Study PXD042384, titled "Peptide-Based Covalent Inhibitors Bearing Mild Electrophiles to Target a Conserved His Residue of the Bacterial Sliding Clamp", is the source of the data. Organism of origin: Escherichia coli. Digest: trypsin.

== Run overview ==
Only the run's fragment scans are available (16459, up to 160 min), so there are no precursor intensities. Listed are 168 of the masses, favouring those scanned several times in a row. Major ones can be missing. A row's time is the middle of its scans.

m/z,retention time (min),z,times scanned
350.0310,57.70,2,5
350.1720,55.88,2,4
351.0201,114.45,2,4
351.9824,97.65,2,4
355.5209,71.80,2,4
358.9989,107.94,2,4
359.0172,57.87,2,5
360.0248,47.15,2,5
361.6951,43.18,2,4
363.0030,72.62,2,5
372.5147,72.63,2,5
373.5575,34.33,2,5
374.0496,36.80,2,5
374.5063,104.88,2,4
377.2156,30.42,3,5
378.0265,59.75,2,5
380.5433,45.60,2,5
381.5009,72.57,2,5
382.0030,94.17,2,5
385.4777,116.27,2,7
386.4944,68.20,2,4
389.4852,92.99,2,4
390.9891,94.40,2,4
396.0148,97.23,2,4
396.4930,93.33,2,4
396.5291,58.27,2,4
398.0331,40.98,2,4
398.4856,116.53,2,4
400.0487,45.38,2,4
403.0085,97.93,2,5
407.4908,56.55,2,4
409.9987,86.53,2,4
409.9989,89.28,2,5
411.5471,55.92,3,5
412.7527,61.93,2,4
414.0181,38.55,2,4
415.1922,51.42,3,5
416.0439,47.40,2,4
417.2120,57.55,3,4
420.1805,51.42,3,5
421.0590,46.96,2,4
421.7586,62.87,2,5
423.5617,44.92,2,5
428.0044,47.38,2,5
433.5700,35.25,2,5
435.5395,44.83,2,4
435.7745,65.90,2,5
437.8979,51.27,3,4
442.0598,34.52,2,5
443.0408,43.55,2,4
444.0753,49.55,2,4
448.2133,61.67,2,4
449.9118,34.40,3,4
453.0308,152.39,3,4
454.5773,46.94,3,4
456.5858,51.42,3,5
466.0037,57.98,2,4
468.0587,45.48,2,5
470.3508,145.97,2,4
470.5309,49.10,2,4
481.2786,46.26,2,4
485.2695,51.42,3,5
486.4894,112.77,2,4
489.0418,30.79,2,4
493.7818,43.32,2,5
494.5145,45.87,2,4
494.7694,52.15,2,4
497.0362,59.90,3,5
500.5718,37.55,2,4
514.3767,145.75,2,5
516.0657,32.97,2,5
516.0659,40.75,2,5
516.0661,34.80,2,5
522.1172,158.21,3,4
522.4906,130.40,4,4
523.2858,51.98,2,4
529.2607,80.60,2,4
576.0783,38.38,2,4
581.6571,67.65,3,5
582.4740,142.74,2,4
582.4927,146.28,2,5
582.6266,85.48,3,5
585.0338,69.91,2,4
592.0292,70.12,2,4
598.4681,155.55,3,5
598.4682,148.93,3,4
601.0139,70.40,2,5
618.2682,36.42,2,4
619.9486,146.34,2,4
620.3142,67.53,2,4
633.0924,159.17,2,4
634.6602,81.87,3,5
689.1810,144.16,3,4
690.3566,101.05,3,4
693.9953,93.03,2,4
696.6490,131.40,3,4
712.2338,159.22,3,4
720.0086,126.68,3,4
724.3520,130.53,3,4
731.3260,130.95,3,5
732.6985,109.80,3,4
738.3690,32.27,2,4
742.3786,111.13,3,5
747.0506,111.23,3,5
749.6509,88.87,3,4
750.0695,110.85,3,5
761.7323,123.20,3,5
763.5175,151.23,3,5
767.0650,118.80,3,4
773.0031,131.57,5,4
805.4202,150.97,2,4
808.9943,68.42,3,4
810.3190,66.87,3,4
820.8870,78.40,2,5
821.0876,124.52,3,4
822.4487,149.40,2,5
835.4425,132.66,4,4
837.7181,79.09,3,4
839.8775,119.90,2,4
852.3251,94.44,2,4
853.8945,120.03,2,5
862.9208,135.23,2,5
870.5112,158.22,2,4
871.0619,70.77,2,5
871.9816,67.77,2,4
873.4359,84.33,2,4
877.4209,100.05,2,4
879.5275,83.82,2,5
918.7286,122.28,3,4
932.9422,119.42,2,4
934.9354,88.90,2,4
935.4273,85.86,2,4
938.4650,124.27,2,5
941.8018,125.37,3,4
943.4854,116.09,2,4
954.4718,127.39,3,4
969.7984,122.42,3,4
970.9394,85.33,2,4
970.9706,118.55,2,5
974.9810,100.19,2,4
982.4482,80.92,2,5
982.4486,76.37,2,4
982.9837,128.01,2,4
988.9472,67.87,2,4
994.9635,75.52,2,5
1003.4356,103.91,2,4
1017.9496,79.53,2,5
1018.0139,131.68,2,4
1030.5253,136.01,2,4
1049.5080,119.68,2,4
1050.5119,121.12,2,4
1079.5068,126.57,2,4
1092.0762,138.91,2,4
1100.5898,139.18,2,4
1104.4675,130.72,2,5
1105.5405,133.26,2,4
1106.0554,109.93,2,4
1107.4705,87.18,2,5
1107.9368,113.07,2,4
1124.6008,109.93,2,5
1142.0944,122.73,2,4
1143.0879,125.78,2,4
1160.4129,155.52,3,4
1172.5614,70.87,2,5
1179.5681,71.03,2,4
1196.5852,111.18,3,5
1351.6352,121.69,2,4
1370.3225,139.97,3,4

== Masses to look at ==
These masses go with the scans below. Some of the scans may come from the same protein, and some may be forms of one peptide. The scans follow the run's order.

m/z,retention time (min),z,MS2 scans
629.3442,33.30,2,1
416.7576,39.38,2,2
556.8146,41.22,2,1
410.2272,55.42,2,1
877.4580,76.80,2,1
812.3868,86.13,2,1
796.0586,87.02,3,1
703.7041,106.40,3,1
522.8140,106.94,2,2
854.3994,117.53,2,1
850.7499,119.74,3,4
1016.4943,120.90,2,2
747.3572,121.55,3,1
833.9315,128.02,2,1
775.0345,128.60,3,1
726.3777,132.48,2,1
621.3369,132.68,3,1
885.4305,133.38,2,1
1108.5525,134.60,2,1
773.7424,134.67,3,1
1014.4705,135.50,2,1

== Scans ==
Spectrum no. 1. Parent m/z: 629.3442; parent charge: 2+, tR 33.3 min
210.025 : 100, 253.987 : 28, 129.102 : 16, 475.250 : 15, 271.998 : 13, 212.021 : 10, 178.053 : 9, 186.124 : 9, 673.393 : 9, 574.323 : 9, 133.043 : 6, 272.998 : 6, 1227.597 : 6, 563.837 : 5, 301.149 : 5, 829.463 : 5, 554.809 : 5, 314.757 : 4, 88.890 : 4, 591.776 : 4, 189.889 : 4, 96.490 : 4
Annotated peaks: 475.250 y4, 574.323 y5, 673.393 y6, 829.463 y8, 186.124 b2, 301.149 b3, 129.102 y1-18
Peptide candidates:
#1 GKDQGVVVN(deam)NVK, 70%
#2 GKDQGVVVNN(deam)VK, 25%
Localization is not certain.
From: Periplasmic serine endoprotease DegP (degP, P0C0V1)

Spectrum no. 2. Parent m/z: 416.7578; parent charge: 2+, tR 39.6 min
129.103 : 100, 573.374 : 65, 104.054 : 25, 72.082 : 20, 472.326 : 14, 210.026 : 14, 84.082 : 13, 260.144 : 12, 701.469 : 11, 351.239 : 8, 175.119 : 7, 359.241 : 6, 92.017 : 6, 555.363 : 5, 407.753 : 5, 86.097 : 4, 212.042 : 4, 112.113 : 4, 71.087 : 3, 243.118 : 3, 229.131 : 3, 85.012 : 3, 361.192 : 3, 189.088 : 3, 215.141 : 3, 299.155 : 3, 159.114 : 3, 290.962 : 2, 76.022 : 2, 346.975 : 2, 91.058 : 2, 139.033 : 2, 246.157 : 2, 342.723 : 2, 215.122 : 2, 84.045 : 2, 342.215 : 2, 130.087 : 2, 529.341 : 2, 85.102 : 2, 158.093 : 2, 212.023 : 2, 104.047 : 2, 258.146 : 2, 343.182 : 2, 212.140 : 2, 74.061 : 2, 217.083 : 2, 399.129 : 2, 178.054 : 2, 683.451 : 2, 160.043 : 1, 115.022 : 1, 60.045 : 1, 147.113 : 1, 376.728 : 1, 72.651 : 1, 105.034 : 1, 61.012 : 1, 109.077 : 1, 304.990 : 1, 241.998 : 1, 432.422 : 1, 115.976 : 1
Annotated peaks: 175.119 y1, 246.157 y2, 359.241 y3, 472.326 y4, 573.374 y5, 701.469 y6, 351.239 y6^2, 260.144 b2, 361.192 b3, 158.093 y1-17, 229.131 y2-17, 342.215 y3-17, 555.363 y5-18, 342.723 y6-17^2, 243.118 b2-17, 343.182 b3-18, 407.753 parent-18^2, 215.141 internal TL, 74.061 imm. T, 84.082 imm. K-17, 86.097 imm. L/I, 104.054 imm. M
Peptide candidates:
#1 MKTLIAR, 99%
From: D-tagatose-1,6-bisphosphate aldolase subunit GatZ (gatZ, P0C8J8)

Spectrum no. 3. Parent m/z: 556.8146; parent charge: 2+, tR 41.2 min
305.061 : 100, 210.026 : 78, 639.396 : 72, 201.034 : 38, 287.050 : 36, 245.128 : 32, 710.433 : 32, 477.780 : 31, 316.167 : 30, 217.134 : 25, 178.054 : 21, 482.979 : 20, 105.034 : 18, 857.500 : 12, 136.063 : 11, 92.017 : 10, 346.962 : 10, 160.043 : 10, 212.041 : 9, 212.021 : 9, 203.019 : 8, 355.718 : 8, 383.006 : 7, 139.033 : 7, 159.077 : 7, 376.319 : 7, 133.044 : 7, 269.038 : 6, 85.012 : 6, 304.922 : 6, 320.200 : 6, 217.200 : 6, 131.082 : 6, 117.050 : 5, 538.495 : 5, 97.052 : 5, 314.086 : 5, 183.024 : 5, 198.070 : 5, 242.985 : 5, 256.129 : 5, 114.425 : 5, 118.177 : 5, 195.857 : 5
Annotated peaks: 639.396 y6, 320.200 y6^2, 710.433 y7, 355.718 y7^2, 857.500 y8, 477.780 y9^2, 159.077 b2, 256.129 b3, 131.082 a2, 316.167 internal APF
Peptide candidates:
#1 SAPFAPAARPK, 90%
From: Hydrogenase maturation factor HypB (hypB, P0AAN3)

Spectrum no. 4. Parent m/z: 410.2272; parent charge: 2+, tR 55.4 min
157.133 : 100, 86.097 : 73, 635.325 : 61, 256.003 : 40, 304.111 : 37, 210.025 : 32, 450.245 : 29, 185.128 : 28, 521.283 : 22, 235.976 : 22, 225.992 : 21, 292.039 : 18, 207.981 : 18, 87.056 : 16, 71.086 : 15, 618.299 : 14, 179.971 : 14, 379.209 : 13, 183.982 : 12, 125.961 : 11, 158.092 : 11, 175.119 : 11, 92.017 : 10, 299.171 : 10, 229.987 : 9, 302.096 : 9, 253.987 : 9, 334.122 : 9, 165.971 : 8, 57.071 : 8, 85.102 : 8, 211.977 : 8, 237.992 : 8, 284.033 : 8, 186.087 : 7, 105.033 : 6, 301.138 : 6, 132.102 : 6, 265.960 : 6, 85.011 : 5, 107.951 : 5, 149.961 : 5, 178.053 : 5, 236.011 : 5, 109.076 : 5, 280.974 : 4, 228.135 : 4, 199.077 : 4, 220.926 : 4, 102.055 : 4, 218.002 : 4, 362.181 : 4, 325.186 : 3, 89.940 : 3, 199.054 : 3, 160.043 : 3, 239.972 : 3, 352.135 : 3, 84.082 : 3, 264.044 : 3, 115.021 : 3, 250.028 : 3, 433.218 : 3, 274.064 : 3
Annotated peaks: 175.119 y1, 379.209 y3, 450.245 y4, 521.283 y5, 635.325 y6, 185.128 b2, 299.171 b3, 158.092 y1-17, 362.181 y3-17, 433.218 y4-17, 618.299 y6-17, 157.133 a2, 186.087 internal NA, 228.135 internal LN, 86.097 imm. L/I, 87.056 imm. N
Peptide candidates:
#1 ALNAAGFR, 99%
From: Small ribosomal subunit protein uS11 (rpsK, P0A7S1)

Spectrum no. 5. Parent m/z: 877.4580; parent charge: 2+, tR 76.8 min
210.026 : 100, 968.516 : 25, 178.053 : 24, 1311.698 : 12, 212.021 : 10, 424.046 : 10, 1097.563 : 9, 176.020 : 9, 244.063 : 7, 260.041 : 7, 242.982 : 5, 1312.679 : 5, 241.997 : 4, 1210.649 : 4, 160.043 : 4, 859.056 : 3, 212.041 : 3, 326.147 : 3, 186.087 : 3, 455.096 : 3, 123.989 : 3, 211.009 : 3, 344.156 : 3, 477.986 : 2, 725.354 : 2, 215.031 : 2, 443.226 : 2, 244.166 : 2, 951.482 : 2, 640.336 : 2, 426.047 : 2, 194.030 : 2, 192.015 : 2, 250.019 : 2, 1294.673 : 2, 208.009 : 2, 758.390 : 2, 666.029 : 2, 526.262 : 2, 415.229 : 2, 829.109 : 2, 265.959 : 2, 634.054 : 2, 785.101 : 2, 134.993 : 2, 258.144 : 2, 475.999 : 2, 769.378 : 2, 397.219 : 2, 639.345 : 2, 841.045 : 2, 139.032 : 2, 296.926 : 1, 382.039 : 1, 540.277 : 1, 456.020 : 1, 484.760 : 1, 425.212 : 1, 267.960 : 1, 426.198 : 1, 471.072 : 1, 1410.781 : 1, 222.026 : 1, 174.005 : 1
Annotated peaks: 244.166 y2, 758.390 y7, 968.516 y9, 484.760 y9^2, 1097.563 y10, 1210.649 y11, 1311.698 y12, 1410.781 y13, 186.087 b2, 344.156 b4, 443.226 b5, 540.277 y5-17, 951.482 y9-17, 1294.673 y12-17, 326.147 b4-18, 425.212 b5-18, 426.198 b5-17, 526.262 b6-18, 639.345 b7-18, 640.336 b7-17, 769.378 b8-17, 415.229 a5, 258.144 internal TGV
Peptide candidates:
#1 ANTGVTLEPINSQNAPK, 99%
From: Glutamate/gamma-aminobutyrate antiporter (gadC, P58229)

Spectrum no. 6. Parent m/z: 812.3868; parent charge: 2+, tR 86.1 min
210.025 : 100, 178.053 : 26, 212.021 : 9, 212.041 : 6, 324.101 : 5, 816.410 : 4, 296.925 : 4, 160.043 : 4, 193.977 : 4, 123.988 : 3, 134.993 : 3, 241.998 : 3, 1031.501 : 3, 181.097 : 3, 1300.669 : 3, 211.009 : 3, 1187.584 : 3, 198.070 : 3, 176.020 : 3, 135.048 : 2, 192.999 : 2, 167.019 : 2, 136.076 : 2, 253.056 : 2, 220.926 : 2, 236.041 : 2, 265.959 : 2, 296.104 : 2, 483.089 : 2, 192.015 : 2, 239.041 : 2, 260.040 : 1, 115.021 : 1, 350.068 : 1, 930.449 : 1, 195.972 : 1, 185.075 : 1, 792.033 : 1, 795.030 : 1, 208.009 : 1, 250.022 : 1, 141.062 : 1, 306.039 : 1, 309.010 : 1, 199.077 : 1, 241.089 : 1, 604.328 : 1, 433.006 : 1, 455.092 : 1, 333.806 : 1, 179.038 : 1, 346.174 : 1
Annotated peaks: 604.328 y6, 816.410 y8, 930.449 y9, 1031.501 y10, 1187.584 y12, 1300.669 y13, 324.101 b2, 296.104 a2, 136.076 imm. Y
Peptide candidates:
#1 YC(cam)LGVTNPDSGIAEK, 90%
From: GMP/IMP nucleotidase YrfG (yrfG, P64636)

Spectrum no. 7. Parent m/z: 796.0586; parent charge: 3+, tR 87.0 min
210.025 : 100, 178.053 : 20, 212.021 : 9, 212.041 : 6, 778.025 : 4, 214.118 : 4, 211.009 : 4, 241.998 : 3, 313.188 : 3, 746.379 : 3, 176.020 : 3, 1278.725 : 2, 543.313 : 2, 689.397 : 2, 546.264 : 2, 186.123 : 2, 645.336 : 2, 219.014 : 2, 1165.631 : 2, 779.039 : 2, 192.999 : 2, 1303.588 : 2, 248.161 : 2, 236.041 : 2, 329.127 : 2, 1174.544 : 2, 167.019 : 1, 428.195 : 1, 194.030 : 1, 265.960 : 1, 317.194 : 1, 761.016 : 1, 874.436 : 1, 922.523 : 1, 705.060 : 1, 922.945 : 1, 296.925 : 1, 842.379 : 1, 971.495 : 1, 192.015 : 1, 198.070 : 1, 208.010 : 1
Annotated peaks: 317.194 y3, 546.264 y5, 645.336 y6, 746.379 y7, 874.436 y8, 1174.544 y11, 1303.588 y12, 543.313 b5
Peptide candidates:
#1 LKDSVPC(cam)AVIEGDQQTVNDAAR, 90%
From: Hydrogenase maturation factor HypB (hypB, P0AAN3)

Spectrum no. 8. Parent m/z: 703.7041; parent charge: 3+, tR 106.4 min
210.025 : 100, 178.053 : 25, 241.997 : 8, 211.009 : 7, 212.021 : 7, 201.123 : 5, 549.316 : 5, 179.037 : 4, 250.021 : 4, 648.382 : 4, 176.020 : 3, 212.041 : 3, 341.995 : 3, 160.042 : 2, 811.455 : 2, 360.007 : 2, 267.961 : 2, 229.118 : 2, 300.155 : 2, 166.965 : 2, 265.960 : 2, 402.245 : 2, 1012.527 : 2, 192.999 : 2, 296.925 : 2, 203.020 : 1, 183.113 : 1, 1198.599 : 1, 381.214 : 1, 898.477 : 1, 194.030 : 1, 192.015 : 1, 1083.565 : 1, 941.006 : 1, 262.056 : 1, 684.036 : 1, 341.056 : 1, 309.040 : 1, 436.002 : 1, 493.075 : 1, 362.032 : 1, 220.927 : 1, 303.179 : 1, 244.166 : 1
Annotated peaks: 303.179 y2, 402.245 y3, 549.316 y4, 648.382 y5, 811.455 y6, 898.477 y7, 1012.527 y9, 1083.565 y10, 1198.599 y11, 941.006 y18^2, 229.118 b2, 300.155 b3, 381.214 b4-18, 201.123 a2
Peptide candidates:
#1 EVAVIKDGVDAGGSYVFVQR, 90%
From: Dye-decolorizing peroxidase YfeX (yfeX, Q8XBI9)

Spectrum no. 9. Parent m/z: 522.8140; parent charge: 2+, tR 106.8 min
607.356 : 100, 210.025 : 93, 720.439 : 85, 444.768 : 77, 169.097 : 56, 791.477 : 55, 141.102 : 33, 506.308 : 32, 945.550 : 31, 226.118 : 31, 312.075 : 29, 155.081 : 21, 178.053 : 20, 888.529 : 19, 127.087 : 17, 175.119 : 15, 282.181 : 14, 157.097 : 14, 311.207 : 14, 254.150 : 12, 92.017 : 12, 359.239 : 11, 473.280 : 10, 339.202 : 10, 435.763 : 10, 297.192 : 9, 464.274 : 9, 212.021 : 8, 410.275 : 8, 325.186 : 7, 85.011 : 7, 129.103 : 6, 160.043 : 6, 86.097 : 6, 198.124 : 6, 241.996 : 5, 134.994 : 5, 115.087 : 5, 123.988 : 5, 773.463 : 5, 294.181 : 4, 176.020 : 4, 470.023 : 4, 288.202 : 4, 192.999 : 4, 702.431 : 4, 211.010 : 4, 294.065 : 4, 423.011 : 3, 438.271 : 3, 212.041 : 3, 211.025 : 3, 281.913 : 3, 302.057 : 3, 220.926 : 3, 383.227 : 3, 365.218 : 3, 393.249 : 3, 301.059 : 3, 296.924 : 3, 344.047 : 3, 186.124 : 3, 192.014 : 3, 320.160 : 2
Annotated peaks: 175.119 y1, 288.202 y2, 359.239 y3, 506.308 y4, 607.356 y5, 720.439 y6, 791.477 y7, 888.529 y8, 444.768 y8^2, 945.550 y9, 473.280 y9^2, 157.097 b2, 254.150 b3, 325.186 b4, 438.271 b5, 702.431 y6-18, 773.463 y7-18, 435.763 y8-18^2, 464.274 y9-18^2, 129.103 a2, 297.192 a4, 410.275 a5, 127.087 internal GP-28, 141.102 internal PA-28, 155.081 internal GP, 169.097 internal PA, 226.118 internal GPA, 282.181 internal PAL, 320.160 internal TFA, 339.202 internal GPAL, 383.227 internal PALT, 86.097 imm. L/I
Peptide candidates:
#1 VGPALTFALR, 99%
From: D-tagatose-1,6-bisphosphate aldolase subunit GatZ (gatZ, P0C8J8) (or a close relative)

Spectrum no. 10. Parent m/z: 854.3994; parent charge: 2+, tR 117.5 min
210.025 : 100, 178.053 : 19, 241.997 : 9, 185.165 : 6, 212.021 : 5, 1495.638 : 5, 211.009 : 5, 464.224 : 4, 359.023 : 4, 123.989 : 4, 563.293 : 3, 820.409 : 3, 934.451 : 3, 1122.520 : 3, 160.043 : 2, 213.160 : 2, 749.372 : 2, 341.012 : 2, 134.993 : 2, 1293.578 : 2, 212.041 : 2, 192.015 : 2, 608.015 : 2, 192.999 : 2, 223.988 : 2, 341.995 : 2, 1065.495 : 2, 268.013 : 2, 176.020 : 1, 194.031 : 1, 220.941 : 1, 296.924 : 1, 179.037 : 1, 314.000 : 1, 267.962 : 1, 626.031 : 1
Annotated peaks: 464.224 y3, 563.293 y4, 749.372 y5, 820.409 y6, 934.451 y7, 1065.495 y8, 1122.520 y9, 1293.578 y11, 1495.638 y13, 213.160 b2, 185.165 a2
Peptide candidates:
#1 IVSDGNGMNAWVAW(diox)R, 85%
#2 another sequence or form, 15%
From: Lysozyme C (LYZ, P00698, Gallus gallus), a common contaminant

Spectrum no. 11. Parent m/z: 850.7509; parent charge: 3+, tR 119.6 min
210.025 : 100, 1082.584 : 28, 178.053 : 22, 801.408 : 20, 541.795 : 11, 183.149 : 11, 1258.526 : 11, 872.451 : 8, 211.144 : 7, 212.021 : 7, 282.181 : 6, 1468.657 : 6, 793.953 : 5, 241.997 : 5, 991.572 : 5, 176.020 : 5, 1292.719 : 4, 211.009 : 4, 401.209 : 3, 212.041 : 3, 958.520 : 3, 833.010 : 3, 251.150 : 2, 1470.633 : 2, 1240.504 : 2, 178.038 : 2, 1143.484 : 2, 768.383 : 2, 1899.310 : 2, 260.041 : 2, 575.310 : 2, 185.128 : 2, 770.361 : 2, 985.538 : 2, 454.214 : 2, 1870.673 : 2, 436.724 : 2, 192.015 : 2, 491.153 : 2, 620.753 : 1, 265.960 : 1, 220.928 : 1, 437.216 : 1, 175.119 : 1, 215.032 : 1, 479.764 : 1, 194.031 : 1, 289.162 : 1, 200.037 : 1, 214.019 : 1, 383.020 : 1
Annotated peaks: 175.119 y1, 575.310 y5, 801.408 y7, 401.209 y7^2, 872.451 y8, 436.724 y8^2, 985.538 y9, 1082.584 y10, 541.795 y10^2, 1292.719 y12, 251.150 b2, 768.383 b7, 1143.484 b11, 1258.526 b12, 1468.657 b14, 1240.504 b12-18, 620.753 b12-18^2, 282.181 internal PLA, 437.216 internal HLDA
Peptide candidates:
#1 IHLDASMSC(cam)AGDPIPLAPETVAER, 90%
From: D-tagatose-1,6-bisphosphate aldolase subunit GatZ (gatZ, P0C8J8)

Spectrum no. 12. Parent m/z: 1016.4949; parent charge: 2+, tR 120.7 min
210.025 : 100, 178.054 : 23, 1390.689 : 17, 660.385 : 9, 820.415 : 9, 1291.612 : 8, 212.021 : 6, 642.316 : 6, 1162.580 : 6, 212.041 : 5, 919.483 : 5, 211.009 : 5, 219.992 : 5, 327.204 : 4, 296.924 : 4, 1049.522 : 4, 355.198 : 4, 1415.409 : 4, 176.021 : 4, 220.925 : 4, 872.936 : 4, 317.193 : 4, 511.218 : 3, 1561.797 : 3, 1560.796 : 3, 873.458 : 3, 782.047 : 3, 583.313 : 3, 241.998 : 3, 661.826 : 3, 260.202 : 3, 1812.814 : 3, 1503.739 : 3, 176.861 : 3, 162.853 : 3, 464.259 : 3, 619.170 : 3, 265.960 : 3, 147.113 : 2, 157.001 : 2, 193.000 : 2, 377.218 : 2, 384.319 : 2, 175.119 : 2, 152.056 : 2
Annotated peaks: 175.119 y1, 317.193 y3, 464.259 y4, 660.385 y6, 820.415 y7, 919.483 y8, 1162.580 y10, 1291.612 y11, 1390.689 y12, 1503.739 y13, 1560.796 y14, 872.936 y16^2, 642.316 b7, 511.218 b6-18, 355.198 internal PSGI, 583.313 internal PSGIVE, 1561.797 y14 13C
Peptide candidates:
#1 ATDPSGIVENEVC(cam)PVFAAR, 99%
From: Isopentenyl-diphosphate Delta-isomerase (idi, Q46822)

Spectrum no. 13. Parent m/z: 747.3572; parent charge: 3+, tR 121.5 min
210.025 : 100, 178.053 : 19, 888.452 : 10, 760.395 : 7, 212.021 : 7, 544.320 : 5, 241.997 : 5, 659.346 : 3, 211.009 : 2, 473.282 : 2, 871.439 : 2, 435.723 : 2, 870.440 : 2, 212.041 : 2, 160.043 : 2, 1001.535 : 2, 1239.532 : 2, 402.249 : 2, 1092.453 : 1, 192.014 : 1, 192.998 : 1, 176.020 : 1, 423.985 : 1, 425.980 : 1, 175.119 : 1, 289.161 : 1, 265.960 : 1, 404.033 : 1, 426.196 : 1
Annotated peaks: 175.119 y1, 289.161 y2, 402.249 y3, 473.282 y4, 544.320 y5, 659.346 y6, 760.395 y7, 888.452 y8, 1001.535 y9, 1092.453 b10, 1239.532 b11, 870.440 y8-18, 435.723 y8-18^2, 426.196 b5-17, 871.439 y8-18 13C
Peptide candidates:
#1 SGLNAENYENFIQTDAAINR, 99%
From: Periplasmic serine endoprotease DegP (degP, P0C0V1)

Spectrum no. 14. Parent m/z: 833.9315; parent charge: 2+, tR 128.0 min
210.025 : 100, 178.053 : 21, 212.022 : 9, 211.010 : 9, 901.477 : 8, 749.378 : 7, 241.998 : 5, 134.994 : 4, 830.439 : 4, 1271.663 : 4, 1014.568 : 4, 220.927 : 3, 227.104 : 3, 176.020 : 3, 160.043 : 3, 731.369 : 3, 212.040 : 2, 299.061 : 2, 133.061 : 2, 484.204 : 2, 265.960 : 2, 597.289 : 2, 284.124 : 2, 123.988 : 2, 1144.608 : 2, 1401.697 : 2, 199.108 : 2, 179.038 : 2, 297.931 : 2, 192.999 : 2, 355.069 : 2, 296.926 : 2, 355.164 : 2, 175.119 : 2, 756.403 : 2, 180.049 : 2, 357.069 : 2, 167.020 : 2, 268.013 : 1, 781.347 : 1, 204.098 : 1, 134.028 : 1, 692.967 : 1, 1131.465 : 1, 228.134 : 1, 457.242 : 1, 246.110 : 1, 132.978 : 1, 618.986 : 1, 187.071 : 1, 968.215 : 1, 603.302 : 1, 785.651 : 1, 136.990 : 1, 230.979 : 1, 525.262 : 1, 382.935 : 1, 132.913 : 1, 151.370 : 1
Annotated peaks: no assignments
Peptide candidates: no reliable match

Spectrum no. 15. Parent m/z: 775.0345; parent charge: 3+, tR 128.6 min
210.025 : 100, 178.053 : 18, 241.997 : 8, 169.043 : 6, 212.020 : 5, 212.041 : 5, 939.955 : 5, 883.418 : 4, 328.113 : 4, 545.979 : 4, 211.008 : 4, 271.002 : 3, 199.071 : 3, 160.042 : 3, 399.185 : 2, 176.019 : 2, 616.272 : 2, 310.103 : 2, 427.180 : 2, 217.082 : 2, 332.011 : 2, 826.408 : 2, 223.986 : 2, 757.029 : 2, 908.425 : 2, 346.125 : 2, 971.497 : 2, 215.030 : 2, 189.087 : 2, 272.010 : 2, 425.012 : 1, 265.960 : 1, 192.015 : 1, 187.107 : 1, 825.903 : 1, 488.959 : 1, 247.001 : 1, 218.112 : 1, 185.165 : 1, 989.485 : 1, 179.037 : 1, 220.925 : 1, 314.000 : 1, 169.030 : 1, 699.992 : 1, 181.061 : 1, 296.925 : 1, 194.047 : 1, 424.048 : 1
Annotated peaks: 218.112 y2, 616.272 y5, 971.497 y8, 825.903 y13^2, 883.418 y14^2, 939.955 y15^2, 989.485 y16^2, 217.082 b2, 346.125 b3, 199.071 b2-18, 328.113 b3-18, 427.180 b4-18, 189.087 a2, 826.408 y13^2 13C
Peptide candidates:
#1 ESEVIDWQDHILNKPDWAQ, 90%
From: UPF0260 protein YcgN (ycgN, Q8XDL7)

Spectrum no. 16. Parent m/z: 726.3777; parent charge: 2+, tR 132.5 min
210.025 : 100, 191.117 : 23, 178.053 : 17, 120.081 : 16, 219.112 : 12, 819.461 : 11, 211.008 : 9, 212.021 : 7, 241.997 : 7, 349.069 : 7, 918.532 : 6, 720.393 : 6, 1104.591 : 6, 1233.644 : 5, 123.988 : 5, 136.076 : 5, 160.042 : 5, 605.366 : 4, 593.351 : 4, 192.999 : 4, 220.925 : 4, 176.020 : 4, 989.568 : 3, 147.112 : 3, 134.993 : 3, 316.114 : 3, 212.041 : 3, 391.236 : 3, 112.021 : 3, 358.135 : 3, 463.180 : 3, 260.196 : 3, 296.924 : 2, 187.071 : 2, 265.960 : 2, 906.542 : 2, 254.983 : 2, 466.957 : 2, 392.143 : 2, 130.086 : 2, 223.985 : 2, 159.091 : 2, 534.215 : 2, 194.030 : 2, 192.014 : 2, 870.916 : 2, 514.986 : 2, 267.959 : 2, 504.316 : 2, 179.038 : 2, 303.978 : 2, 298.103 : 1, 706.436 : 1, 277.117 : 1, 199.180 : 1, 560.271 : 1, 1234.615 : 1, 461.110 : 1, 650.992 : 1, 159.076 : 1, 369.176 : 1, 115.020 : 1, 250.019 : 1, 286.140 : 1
Annotated peaks: 147.112 y1, 260.196 y2, 391.236 y3, 504.316 y4, 605.366 y5, 720.393 y6, 819.461 y7, 918.532 y8, 989.568 y9, 1104.591 y10, 1233.644 y11, 219.112 b2, 463.180 b4, 534.215 b5, 130.086 y1-17, 191.117 a2, 286.140 internal DAV, 298.103 internal EDA-18, 316.114 internal EDA, 392.143 internal FED, 120.081 imm. F
Peptide candidates:
#1 AFEDAVVDTLMIK, 99%
From: tRNA N6-adenosine threonylcarbamoyltransferase (tsaD, Q8XBK3)

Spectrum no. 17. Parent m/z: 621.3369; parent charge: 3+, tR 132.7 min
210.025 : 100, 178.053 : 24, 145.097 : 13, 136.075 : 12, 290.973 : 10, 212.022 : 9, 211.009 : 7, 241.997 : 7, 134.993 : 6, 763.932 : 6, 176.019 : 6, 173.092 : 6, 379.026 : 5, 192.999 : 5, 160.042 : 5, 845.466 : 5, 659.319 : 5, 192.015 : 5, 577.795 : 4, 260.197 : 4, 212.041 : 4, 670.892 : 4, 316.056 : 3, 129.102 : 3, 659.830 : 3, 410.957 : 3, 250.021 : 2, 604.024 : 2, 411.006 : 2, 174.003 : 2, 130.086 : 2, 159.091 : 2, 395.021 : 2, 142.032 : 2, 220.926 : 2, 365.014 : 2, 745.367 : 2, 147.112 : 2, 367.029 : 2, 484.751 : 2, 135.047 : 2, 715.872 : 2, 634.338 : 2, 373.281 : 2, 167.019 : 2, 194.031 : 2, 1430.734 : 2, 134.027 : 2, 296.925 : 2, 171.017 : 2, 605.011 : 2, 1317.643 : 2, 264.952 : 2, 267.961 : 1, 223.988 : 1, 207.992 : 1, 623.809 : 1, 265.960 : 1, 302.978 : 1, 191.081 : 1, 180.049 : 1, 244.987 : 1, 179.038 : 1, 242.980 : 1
Annotated peaks: 147.112 y1, 260.197 y2, 373.281 y3, 670.892 y11^2, 763.932 y12^2, 845.466 y13^2, 173.092 b2, 745.367 b12^2, 129.102 y1-18, 130.086 y1-17, 145.097 a2, 136.075 imm. Y, 159.091 imm. W
Peptide candidates:
#1 TAYWELVRDHFAILK, 90%
From: D-tagatose-1,6-bisphosphate aldolase subunit GatZ (gatZ, P0C8J8)

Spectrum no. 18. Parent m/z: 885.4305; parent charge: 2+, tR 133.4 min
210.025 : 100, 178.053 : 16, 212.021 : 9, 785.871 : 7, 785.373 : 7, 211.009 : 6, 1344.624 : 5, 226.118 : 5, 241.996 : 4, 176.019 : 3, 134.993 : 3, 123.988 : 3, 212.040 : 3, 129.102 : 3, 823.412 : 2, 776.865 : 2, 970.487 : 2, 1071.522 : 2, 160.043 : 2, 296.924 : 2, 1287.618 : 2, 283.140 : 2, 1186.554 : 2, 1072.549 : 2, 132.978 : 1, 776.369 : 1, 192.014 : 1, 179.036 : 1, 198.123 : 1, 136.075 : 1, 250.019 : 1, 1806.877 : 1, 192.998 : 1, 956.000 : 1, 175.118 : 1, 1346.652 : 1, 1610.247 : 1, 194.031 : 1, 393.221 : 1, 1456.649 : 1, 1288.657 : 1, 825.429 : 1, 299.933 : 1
Annotated peaks: 175.118 y1, 393.221 y3, 823.412 y7, 970.487 y8, 1071.522 y9, 1186.554 y10, 1287.618 y11, 1344.624 y12, 785.373 y14^2, 776.369 y14-18^2, 776.865 y14-17^2, 785.871 y14^2 13C
Peptide candidates:
#1 LSPQGTDTFAMLDAFR, 90%
From: Ubiquinone biosynthesis protein UbiV (ubiV, P45475)

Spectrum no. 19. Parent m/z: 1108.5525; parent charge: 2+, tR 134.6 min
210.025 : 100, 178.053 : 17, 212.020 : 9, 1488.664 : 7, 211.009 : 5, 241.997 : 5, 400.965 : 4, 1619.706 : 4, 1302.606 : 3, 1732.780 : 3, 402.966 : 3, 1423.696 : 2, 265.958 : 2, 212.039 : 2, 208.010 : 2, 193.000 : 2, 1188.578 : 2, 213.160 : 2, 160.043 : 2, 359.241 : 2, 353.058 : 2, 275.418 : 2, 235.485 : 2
Annotated peaks: 359.241 y3, 1188.578 y9, 1302.606 y10, 1488.664 y12, 1619.706 y13, 1732.780 y14, 213.160 b2
Peptide candidates:
#1 VLIASIMGENEQQWEELAR, 90%
From: NAD-dependent dihydropyrimidine dehydrogenase subunit PreA (preA, Q8X643)

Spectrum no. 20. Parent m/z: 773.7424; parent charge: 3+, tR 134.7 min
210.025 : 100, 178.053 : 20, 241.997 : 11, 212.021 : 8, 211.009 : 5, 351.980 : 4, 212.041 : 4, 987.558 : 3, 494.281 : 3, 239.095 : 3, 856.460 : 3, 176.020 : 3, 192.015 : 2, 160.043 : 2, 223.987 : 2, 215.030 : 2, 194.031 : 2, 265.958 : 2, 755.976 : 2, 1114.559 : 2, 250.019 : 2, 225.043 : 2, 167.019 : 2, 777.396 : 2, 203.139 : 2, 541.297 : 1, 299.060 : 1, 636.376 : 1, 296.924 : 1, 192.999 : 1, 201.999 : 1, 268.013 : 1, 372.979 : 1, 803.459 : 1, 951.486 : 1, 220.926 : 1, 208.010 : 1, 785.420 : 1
Annotated peaks: 203.139 y2, 803.459 y7, 987.558 y9, 494.281 y9^2, 951.486 b9, 1114.559 b10
Peptide candidates:
#1 FTKPVTGGYYFAPSLDKLMAL, 85%
#2 another sequence or form, 15%
From: Dye-decolorizing peroxidase YfeX (yfeX, Q8XBI9)

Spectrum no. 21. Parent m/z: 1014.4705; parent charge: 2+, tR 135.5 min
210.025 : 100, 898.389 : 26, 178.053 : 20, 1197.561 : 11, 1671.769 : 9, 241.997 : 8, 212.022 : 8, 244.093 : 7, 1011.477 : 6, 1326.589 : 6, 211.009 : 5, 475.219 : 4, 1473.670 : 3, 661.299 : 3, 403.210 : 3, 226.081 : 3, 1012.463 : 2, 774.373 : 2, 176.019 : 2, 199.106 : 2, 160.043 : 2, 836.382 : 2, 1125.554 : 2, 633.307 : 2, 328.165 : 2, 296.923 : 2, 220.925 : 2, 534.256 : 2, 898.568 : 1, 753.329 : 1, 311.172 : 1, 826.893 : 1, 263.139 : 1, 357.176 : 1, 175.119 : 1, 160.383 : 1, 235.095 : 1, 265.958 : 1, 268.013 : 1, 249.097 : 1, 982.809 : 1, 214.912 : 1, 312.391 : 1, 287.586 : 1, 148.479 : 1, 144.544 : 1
Annotated peaks: 175.119 y1, 898.389 y7, 1011.477 y8, 1197.561 y9, 1326.589 y10, 1473.670 y11, 1671.769 y13, 836.382 y13^2, 244.093 b2, 357.176 b3, 226.081 b2-18, 475.219 internal PTFE, 661.299 internal PTFEW
Peptide candidates:
#1 ENLPTFEWLPMTC(cam)AYR, 99%
From: UPF0260 protein YcgN (ycgN, Q8XDL7)

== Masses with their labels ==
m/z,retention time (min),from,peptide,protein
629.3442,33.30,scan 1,GKDQGVVVN(deam)NVK (site uncertain),degP
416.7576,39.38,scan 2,MKTLIAR,gatZ
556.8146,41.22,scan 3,SAPFAPAARPK,hypB
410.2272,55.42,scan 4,ALNAAGFR,rpsK
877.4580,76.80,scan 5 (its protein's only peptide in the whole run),ANTGVTLEPINSQNAPK,gadC (rests on one peptide)
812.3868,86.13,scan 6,YC(cam)LGVTNPDSGIAEK,yrfG
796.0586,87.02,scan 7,LKDSVPC(cam)AVIEGDQQTVNDAAR,hypB
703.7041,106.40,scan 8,EVAVIKDGVDAGGSYVFVQR,yfeX
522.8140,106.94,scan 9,VGPALTFALR,gatZ (or a close relative)
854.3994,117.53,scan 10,IVSDGNGMNAWVAW(diox)R,"LYZ of Gallus gallus, a contaminant"
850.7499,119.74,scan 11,IHLDASMSC(cam)AGDPIPLAPETVAER,gatZ
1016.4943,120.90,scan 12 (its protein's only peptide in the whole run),ATDPSGIVENEVC(cam)PVFAAR,idi (rests on one peptide)
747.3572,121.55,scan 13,SGLNAENYENFIQTDAAINR,degP
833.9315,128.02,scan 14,no label,-
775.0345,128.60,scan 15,ESEVIDWQDHILNKPDWAQ,ycgN
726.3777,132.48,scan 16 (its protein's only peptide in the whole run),AFEDAVVDTLMIK,tsaD (rests on one peptide)
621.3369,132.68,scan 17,TAYWELVRDHFAILK,gatZ
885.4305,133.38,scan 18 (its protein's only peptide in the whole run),LSPQGTDTFAMLDAFR,ubiV (rests on one peptide)
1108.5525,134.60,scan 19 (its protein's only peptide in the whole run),VLIASIMGENEQQWEELAR,preA (rests on one peptide)
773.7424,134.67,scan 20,FTKPVTGGYYFAPSLDKLMAL,yfeX
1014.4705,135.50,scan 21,ENLPTFEWLPMTC(cam)AYR,ycgN

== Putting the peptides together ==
- Scans 1 and 13: 2 peptides of Periplasmic serine endoprotease DegP (degP, P0C0V1). These scans cover residues 214-233 and 406-417 of its 474 residues.
- Scans 2, 9, 11 and 17: 4 peptides of D-tagatose-1,6-bisphosphate aldolase subunit GatZ (gatZ, P0C8J8). These scans cover residues 1-7, 121-144 and 265-289 of its 420 residues. 1 of the peptides could also come from a close relative.
- Scans 3 and 7: 2 peptides of Hydrogenase maturation factor HypB (hypB, P0AAN3). These scans cover residues 27-37 and 128-149 of its 290 residues.
- Scans 8 and 20: 2 peptides of Dye-decolorizing peroxidase YfeX (yfeX, Q8XBI9). These scans cover residues 156-175 and 279-299 of its 299 residues.
- Scans 15 and 21: 2 peptides of UPF0260 protein YcgN (ycgN, Q8XDL7). These scans cover residues 84-99 and 135-153 of its 153 residues.